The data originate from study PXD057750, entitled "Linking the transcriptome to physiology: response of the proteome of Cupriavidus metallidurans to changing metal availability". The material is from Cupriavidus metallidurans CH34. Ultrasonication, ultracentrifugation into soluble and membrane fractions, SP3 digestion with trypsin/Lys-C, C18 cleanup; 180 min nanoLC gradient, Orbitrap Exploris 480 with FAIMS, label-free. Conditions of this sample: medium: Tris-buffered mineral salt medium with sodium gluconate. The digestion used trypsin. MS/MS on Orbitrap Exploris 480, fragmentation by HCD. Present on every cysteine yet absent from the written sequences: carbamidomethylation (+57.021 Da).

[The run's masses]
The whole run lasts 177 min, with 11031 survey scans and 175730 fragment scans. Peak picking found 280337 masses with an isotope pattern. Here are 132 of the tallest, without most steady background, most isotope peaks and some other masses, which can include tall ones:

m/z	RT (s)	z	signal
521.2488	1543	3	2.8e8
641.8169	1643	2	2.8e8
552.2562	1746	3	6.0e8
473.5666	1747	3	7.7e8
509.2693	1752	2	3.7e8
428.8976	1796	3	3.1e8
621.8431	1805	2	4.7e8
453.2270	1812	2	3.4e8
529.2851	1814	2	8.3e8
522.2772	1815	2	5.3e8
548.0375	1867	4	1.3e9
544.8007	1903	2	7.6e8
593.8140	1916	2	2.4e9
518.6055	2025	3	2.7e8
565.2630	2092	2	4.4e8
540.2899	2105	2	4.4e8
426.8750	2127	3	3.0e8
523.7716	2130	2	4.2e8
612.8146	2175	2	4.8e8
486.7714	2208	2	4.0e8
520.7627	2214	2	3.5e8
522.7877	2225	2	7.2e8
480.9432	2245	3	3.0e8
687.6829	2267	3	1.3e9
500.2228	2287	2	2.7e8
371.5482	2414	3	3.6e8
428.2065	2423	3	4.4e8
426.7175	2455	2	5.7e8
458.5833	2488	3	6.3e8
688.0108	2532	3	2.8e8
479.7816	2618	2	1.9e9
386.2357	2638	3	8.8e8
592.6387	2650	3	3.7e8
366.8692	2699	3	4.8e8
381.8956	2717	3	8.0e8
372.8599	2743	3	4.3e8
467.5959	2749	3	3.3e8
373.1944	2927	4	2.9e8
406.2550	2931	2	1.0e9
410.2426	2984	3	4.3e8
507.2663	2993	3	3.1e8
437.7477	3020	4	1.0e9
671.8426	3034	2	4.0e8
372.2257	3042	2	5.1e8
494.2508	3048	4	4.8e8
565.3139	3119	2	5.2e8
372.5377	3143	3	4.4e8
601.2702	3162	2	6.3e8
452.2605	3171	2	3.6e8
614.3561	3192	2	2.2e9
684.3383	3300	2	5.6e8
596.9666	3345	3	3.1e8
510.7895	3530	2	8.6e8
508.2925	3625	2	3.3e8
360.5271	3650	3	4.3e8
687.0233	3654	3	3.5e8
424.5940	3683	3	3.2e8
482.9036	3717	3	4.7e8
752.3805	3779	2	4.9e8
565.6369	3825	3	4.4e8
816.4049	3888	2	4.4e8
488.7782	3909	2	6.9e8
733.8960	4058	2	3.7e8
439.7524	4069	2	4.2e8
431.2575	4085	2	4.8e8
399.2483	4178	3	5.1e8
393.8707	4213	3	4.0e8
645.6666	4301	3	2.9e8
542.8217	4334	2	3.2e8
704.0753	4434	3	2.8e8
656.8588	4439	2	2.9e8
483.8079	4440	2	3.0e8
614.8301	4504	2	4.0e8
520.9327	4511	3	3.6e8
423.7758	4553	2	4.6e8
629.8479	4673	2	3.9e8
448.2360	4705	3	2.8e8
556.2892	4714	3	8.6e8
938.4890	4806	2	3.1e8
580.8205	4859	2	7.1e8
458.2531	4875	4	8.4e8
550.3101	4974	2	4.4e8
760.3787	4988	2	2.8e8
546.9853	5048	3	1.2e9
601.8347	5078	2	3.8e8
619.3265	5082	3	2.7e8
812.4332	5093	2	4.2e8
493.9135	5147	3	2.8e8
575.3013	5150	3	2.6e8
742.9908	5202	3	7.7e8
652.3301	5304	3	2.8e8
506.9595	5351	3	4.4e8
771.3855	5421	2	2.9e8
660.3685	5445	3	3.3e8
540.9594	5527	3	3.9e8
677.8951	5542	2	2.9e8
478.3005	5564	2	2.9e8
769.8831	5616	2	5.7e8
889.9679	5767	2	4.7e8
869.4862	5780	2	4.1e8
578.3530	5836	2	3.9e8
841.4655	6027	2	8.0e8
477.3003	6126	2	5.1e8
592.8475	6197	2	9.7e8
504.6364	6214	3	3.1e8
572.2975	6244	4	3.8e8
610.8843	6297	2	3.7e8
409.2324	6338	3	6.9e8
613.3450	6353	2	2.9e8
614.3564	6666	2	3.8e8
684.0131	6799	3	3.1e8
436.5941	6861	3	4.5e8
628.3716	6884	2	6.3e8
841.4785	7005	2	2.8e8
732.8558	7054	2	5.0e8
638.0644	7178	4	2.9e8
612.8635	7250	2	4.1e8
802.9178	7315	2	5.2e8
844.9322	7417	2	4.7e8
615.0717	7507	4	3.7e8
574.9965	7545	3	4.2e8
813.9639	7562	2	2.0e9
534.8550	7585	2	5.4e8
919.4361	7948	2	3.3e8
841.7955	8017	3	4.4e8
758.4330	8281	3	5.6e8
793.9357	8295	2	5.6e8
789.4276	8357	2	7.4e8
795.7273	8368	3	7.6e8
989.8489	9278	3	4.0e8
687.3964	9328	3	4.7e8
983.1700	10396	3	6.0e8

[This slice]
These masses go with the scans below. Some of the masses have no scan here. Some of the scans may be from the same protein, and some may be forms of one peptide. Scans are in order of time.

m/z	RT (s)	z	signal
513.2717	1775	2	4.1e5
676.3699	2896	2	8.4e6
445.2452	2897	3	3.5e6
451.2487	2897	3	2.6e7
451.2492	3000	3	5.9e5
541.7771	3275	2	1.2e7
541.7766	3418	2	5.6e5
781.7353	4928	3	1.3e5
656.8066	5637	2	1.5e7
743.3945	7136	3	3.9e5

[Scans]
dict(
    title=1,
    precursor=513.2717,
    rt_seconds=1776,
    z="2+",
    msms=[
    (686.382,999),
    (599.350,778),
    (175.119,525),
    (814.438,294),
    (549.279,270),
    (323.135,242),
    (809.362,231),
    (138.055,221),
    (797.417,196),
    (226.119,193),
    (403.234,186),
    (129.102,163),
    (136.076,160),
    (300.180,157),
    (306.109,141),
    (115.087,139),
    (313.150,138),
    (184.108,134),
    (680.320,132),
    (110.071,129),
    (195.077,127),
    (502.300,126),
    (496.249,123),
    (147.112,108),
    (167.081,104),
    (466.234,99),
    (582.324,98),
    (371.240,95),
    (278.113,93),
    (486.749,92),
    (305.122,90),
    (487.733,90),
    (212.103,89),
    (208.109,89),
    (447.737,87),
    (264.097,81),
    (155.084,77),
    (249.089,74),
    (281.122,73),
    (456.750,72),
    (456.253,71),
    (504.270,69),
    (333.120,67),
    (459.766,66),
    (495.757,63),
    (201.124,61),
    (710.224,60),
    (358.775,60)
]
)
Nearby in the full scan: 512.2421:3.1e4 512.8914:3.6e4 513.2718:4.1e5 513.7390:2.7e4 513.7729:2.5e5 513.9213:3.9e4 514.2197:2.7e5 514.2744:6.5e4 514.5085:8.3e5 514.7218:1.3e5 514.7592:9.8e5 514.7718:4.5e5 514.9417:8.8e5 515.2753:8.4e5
Peak annotations: y1 175.119, y3 403.234, y4 502.300, y5 599.350, y5++ 300.180, y6 686.382, y7 814.438, y8++ 456.253, b2 212.103, y5-NH3 582.324, y7-NH3 797.417, y8-NH3++ 447.737, b2-NH3 195.077, b3-NH3 323.135, a2 184.108, parent-H2O++ 504.270, int. PQ 226.119, int. PQS 313.150
Assignment: NPQSPVLDR
Est. probability: 0.99
Source protein: Glutamate/aspartate transport protein (ABC superfamily, peri_bind) high affinity periplasmic solute-binding protein (gltI, Q1LEI1)

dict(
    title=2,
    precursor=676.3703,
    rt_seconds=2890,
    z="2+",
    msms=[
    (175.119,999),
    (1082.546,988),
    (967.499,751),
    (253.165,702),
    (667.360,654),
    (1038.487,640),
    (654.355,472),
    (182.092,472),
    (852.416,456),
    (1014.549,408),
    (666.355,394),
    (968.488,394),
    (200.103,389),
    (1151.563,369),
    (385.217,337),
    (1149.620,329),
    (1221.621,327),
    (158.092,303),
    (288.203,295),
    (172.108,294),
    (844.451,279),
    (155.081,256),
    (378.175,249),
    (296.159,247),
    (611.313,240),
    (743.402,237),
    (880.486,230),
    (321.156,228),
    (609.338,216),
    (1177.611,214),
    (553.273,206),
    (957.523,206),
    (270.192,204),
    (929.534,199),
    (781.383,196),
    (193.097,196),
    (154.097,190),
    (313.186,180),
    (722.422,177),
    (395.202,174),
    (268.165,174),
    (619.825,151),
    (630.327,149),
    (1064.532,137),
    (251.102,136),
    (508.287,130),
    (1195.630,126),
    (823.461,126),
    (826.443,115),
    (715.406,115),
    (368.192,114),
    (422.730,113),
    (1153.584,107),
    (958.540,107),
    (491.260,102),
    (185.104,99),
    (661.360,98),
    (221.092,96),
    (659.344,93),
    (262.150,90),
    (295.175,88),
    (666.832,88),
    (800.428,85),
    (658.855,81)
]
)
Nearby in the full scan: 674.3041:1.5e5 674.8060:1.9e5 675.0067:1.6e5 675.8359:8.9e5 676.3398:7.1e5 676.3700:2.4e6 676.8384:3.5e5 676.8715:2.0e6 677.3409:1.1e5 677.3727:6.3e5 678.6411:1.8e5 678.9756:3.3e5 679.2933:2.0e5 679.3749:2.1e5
Peak annotations: y1 175.119, y3 395.202, y4 508.287, y5 609.338, y6 722.422, y7 823.461, y8 880.486, y10 1082.546, y11++ 619.825, b2 270.192, b3 385.217, b6 630.327, b7 743.402, b8 844.451, b8++ 422.730, b9 957.523, b10 1014.549, b11 1177.611, y1-NH3 158.092, y2-NH3 321.156, y3-NH3 378.175, y4-NH3 491.260, y10-H2O 1064.532, y11-NH3 1221.621, y11-NH3++ 611.313, b2-NH3 253.165, b3-NH3 368.192, b8-H2O 826.443, a7 715.406, a9 929.534, a11 1149.620, parent-H2O++ 667.360, int. GY-CO 193.097, int. GY 221.092
Assignment: IRDSGTITLGYR
Est. probability: 0.99
Source protein: Glutamate/aspartate transport protein (ABC superfamily, peri_bind) high affinity periplasmic solute-binding protein (gltI, Q1LEI1)
Probably co-isolated: QAIADADIYQSR (2+, m/z 675.84): b2 200.103, y2 262.150, b3 313.186, y4 553.273, y5 666.355, y6 781.383, y7 852.416, y9 1038.487, y10 1151.563

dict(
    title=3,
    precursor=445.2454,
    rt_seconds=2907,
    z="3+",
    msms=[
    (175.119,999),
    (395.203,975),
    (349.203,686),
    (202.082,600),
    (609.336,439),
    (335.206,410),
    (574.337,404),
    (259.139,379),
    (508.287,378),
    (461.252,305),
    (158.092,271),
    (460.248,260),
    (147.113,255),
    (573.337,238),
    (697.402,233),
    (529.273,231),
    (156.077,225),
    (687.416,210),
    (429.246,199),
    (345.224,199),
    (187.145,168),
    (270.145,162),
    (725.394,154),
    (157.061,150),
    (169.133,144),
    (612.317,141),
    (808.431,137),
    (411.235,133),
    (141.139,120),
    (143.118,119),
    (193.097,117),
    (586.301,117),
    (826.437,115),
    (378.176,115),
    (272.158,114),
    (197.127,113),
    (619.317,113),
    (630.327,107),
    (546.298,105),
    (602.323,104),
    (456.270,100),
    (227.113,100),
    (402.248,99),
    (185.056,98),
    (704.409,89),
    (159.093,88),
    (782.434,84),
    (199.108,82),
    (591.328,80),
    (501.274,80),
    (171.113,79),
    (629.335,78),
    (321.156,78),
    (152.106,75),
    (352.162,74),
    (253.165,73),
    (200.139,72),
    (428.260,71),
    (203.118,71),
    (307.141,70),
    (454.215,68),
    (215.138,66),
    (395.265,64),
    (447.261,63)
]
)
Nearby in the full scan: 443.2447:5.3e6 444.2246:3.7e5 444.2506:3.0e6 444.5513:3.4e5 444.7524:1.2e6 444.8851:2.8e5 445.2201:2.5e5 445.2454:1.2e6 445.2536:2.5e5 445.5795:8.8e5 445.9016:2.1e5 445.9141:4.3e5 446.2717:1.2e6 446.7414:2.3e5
Peak annotations: no ion series assigned
Assignment: no reliable match

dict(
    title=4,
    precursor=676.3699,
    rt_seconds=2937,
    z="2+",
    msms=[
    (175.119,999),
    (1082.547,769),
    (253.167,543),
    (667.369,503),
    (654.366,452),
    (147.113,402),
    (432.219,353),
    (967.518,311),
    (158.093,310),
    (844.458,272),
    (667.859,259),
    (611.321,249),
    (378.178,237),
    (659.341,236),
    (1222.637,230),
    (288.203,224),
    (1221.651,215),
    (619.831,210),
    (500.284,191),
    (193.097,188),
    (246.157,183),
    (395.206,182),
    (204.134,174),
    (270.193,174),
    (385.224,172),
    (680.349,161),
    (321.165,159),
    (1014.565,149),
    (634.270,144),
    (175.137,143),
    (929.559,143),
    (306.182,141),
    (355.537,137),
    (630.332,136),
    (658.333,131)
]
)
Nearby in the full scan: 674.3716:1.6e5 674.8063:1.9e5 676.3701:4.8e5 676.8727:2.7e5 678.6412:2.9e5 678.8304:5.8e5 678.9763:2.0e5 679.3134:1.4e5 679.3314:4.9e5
The same precursor as scan 2. Recurring here: scan 2's b3, b6, b8, b10, y1, y3, y10 and y11++.
Peak annotations: y1 175.119, y3 395.206, y9 967.518, y10 1082.547, y11++ 619.831, b2 270.193, b3 385.224, b6 630.332, b8 844.458, b10 1014.565, y1-NH3 158.093, y3-NH3 378.178, y11-NH3 1221.651, y11-NH3++ 611.321, b2-NH3 253.167, parent-H2O++ 667.369, parent-NH3++ 667.859
Assignment: IRDSGTITLGYR
Est. probability: 0.99
Source protein: Glutamate/aspartate transport protein (ABC superfamily, peri_bind) high affinity periplasmic solute-binding protein (gltI, Q1LEI1)

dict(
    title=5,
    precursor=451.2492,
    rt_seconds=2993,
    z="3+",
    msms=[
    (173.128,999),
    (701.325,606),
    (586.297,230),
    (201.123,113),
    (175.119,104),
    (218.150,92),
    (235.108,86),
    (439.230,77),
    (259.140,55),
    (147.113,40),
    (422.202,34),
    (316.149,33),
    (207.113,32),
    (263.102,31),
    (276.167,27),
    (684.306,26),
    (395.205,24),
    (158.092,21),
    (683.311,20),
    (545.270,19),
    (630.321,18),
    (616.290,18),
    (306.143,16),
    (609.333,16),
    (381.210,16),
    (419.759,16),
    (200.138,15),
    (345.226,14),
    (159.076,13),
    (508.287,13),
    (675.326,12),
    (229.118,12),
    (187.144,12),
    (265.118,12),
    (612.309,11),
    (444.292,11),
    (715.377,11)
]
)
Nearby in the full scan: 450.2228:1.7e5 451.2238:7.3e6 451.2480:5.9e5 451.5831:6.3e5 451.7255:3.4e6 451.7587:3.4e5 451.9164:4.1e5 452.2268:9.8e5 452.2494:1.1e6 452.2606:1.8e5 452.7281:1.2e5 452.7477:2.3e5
Same neutral mass as scan 2, in a different charge state, but 2 min later. Shared peaks include scan 2's b6, y1, y3, y4 and y5.
Peak annotations: y1 175.119, y3 395.205, y4 508.287, y5 609.333, b6 630.321, y1-NH3 158.092, b6-H2O 612.309
Assignment: IRDSGTITLGYR
Est. probability: 0.90
Source protein: Glutamate/aspartate transport protein (ABC superfamily, peri_bind) high affinity periplasmic solute-binding protein (gltI, Q1LEI1)
Probably co-isolated: SIDFYTR (2+, m/z 451.22): b2 201.123, y2 276.167, b3 316.149, y3 439.230, y4 586.297, y5 701.325

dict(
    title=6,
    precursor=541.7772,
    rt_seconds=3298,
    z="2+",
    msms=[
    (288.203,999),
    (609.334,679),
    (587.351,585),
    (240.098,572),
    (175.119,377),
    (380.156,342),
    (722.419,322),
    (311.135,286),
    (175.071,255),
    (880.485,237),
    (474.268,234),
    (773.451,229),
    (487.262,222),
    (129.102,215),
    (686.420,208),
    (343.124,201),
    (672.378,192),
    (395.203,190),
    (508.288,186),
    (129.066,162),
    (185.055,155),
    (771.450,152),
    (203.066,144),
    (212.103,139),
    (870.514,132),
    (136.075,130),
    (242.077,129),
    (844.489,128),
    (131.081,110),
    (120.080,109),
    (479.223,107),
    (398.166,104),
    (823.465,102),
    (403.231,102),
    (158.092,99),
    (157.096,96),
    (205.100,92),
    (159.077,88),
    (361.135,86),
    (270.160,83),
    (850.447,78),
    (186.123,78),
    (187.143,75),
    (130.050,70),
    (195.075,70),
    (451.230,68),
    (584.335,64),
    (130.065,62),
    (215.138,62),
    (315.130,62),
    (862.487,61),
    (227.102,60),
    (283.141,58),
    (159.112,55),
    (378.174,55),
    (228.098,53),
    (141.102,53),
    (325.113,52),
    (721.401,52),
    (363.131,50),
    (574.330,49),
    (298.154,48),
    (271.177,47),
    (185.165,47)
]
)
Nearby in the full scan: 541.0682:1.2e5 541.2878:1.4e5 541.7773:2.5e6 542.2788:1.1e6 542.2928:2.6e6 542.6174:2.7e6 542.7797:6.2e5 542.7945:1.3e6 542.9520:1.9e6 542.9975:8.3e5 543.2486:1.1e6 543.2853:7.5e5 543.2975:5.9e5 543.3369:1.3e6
Against scan 5, the neutral mass is about 269.19 Da lighter. Shared peaks include scan 5's y1, y3, y4 and y5. Moved by the same mass: that scan's b6 to 361.135 (b4 here).
Peak annotations: y1 175.119, y3 395.203, y4 508.288, y5 609.334, y6 722.419, y7 823.465, y8 880.485, b2 203.066, b4 361.135, y1-NH3 158.092, y3-NH3 378.174, y7-H2O++ 403.231, b2-H2O 185.055, b3-H2O 242.077, b4-H2O 343.124, a2 175.071, immonium Y 136.075
Assignment: DSGTITLGYR
Est. probability: 0.99
Source protein: Glutamate/aspartate transport protein (ABC superfamily, peri_bind) high affinity periplasmic solute-binding protein (gltI, Q1LEI1)

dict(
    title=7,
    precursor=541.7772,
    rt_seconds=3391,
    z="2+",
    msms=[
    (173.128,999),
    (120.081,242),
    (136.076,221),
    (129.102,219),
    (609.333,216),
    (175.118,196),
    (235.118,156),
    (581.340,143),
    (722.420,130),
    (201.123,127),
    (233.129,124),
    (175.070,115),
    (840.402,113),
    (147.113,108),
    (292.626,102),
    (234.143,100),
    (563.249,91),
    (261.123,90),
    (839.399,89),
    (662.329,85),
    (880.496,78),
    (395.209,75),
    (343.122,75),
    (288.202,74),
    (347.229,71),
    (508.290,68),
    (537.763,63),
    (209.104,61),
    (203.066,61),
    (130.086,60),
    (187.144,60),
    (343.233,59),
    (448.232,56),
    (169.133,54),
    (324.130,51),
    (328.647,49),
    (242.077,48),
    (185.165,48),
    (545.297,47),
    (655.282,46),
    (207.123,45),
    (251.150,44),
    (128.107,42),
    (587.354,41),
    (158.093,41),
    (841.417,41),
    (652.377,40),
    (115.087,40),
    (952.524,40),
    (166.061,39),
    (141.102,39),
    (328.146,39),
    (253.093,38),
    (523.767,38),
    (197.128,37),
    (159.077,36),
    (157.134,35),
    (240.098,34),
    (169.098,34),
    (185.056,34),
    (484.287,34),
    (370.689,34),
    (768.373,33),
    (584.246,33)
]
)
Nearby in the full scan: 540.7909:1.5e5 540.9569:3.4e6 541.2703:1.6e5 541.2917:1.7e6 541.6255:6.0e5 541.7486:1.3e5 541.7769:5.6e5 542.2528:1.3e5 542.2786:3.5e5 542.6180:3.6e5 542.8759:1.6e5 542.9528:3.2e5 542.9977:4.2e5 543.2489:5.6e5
The same precursor as scan 6, but 2 min later. Recurring here: scan 6's b2, y1, y3, y4, y5, y6 and y8.
Peak annotations: y1 175.118, y3 395.209, y4 508.290, y5 609.333, y6 722.420, y8 880.496, b2 203.066, y1-NH3 158.093, b2-H2O 185.056, b3-H2O 242.077, b4-H2O 343.122, a2 175.070, immonium Y 136.076
Assignment: DSGTITLGYR
Est. probability: 0.99
Source protein: Glutamate/aspartate transport protein (ABC superfamily, peri_bind) high affinity periplasmic solute-binding protein (gltI, Q1LEI1)

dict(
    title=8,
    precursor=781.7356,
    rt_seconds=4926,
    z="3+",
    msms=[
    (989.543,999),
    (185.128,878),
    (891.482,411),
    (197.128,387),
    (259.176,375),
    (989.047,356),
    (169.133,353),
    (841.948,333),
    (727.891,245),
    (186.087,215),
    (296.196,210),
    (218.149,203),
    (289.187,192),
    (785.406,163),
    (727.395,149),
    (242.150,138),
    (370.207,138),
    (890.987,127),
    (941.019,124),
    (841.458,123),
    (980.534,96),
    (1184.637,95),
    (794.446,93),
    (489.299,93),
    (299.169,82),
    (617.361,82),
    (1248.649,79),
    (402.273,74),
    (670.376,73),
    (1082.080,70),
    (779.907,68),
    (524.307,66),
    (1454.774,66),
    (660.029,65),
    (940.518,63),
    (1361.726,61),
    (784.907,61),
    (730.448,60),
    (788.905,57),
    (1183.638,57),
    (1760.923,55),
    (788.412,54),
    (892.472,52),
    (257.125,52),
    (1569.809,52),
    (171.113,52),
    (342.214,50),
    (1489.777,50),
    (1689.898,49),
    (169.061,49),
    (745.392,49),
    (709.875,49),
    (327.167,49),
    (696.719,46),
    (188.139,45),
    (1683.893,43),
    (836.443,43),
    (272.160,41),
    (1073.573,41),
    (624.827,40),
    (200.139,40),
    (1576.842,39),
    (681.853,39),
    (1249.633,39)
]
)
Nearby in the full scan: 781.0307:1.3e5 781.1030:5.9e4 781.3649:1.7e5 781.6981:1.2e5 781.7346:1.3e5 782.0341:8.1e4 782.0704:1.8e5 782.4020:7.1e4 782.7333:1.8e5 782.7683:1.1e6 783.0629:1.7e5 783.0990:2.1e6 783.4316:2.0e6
Peak annotations: y12 1454.774, y12++ 727.891, y13 1569.809, y13++ 785.406, y14++ 841.948, b16 1760.923, b15-H2O++ 836.443
Assignment: FAAELQ[+0.9840]LDVPALPWHAHRDR
Est. probability: 0.45
Other contenders: something else (confidence 0.55)
Source protein: 3-carboxy-cis,cis-muconate cycloisomerase (pcaB, Q1LG43), if the peptide is right

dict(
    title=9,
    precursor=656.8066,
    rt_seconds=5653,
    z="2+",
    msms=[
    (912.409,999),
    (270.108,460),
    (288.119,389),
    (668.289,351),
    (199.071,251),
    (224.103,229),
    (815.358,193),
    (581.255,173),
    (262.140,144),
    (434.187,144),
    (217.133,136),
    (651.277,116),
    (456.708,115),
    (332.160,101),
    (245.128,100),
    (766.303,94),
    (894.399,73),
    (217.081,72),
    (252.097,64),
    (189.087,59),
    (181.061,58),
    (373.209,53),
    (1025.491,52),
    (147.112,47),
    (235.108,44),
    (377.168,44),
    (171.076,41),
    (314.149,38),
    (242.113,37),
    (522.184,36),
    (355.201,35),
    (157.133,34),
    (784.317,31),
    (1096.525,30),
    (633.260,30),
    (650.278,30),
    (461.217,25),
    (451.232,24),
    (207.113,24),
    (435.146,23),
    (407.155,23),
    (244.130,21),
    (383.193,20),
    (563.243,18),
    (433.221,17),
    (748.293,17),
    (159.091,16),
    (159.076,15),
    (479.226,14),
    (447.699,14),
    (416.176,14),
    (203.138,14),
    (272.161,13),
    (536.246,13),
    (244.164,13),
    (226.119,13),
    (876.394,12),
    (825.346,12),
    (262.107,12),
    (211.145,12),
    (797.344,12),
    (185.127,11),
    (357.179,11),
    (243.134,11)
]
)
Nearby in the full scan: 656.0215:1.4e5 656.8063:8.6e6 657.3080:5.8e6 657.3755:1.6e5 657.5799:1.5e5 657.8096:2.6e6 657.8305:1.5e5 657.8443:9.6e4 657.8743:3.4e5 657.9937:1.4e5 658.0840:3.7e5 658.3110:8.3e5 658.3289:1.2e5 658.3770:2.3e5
Peak annotations: y1 147.112, y2 262.140, y3 377.168, y4 434.187, y5 581.255, y6 668.289, y7 815.358, y8 912.409, y8++ 456.708, y9 1025.491, y10 1096.525, b2 217.081, b3 288.119, y2-H2O 244.130, y4-H2O 416.176, y5-H2O 563.243, y6-H2O 650.278, y7-H2O 797.344, y8-H2O 894.399, y8-H2O++ 447.699, b2-H2O 199.071, b3-H2O 270.108, b4-H2O 383.193, a2 189.087, int. AL-CO 157.133, int. SA 159.076, int. AL 185.127, int. FS-CO 207.113, int. LP 211.145, int. PF-CO 217.133, int. FS 235.108, int. PF 245.128, int. SAL 272.161, int. PFS-H2O 314.149, int. PFS 332.160, int. SFGD 407.155, int. PFSF 479.226, int. PFSFG 536.246, int. PFSFGD 651.277
Assignment: ESALPFSFGDDK
Est. probability: 0.99
Source protein: Glutamate/aspartate transport protein (ABC superfamily, peri_bind) high affinity periplasmic solute-binding protein (gltI, Q1LEI1)

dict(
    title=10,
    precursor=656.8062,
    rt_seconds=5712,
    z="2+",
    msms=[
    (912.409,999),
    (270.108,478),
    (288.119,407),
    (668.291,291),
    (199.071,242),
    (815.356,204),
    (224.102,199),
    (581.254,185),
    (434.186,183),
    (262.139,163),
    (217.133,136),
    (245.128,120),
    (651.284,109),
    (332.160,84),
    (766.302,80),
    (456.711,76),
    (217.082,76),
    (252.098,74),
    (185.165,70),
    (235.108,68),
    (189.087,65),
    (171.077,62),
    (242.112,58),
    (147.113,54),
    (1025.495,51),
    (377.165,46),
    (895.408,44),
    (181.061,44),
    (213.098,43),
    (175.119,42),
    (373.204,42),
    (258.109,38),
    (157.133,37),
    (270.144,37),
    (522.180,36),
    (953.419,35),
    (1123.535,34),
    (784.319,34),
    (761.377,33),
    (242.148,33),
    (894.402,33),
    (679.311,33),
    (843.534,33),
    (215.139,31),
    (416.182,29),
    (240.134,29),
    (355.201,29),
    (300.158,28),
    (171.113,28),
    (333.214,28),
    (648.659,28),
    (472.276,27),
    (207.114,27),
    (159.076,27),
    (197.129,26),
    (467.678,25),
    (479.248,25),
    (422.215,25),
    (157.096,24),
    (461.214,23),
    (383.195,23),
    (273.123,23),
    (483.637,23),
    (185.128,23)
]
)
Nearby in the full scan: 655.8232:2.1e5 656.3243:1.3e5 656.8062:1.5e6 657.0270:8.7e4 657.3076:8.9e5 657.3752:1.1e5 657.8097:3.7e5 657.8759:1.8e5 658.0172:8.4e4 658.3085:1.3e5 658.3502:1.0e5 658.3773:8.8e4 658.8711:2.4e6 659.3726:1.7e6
Same precursor as scan 9. Shared peaks include scan 9's y3, y4, y5, y6, y7, y8, y8++ and y9.
Peak annotations: y1 147.113, y2 262.139, y3 377.165, y4 434.186, y5 581.254, y6 668.291, y7 815.356, y8 912.409, y8++ 456.711, y9 1025.495, b2 217.082, b3 288.119, y4-H2O 416.182, y8-H2O 894.402, b2-H2O 199.071, b3-H2O 270.108, b4-H2O 383.195, a2 189.087, int. AL-CO 157.133, int. SA 159.076, int. AL 185.128, int. FS-CO 207.114, int. PF-CO 217.133, int. FS 235.108, int. PF 245.128, int. PFS 332.160
Assignment: ESALPFSFGDDK
Est. probability: 0.99
Source protein: Glutamate/aspartate transport protein (ABC superfamily, peri_bind) high affinity periplasmic solute-binding protein (gltI, Q1LEI1)

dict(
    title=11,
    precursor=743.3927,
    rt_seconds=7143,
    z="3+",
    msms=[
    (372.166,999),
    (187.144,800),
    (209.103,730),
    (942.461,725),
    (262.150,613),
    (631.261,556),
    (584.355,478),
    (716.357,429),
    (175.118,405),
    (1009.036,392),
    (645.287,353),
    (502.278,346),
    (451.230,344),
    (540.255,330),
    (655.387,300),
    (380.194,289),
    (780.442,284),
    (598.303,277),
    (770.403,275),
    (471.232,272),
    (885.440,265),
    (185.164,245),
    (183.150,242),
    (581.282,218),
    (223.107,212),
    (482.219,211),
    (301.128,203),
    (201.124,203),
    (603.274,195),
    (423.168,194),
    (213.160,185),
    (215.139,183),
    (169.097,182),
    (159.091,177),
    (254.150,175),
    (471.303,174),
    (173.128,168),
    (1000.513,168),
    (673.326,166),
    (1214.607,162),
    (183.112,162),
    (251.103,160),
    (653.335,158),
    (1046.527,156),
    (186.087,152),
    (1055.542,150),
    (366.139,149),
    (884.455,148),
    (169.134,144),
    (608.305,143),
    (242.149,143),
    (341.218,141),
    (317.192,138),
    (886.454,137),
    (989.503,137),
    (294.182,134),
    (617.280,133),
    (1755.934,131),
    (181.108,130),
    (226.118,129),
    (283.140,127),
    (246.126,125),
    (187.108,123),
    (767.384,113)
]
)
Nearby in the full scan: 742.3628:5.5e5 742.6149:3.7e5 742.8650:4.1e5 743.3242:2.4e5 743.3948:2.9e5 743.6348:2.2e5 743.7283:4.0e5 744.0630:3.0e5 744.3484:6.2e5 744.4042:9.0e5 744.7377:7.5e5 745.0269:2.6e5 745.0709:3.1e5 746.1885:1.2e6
Peak annotations: y1 175.118, y3 317.192, y6 584.355, y7 655.387, y9 885.440, y10 942.461, y11 1055.542, b2 213.160, b3 341.218, y13-H2O++ 598.303, b10-H2O 884.455, a2 185.164, int. GGA 186.087, int. AVA 242.149
Assignment: VIQFGGAAGTLASLGDDAPAVAAR
Est. probability: 0.90
Source protein: 3-carboxy-cis,cis-muconate cycloisomerase (pcaB, Q1LG43)

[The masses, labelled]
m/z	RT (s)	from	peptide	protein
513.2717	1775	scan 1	NPQSPVLDR	gltI
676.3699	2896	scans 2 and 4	IRDSGTITLGYR	gltI
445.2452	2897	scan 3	unknown	-
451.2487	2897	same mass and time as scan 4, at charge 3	IRDSGTITLGYR	gltI
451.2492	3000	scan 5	IRDSGTITLGYR	gltI
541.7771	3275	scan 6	DSGTITLGYR	gltI
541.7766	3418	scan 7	DSGTITLGYR	gltI
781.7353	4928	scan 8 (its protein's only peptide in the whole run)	FAAELQ[+0.9840]LDVPALPWHAHRDR (only a guess)	pcaB, if the peptide is right (rests on one peptide)
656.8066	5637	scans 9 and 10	ESALPFSFGDDK	gltI
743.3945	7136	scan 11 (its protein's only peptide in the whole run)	VIQFGGAAGTLASLGDDAPAVAAR	pcaB (rests on one peptide)

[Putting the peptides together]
- Scans 1, 2, 4, 5, 6, 7, 9 and 10: 4 peptides of Glutamate/aspartate transport protein (ABC superfamily, peri_bind) high affinity periplasmic solute-binding protein (gltI, Q1LEI1). These scans cover residues 31-63 of its 304 residues.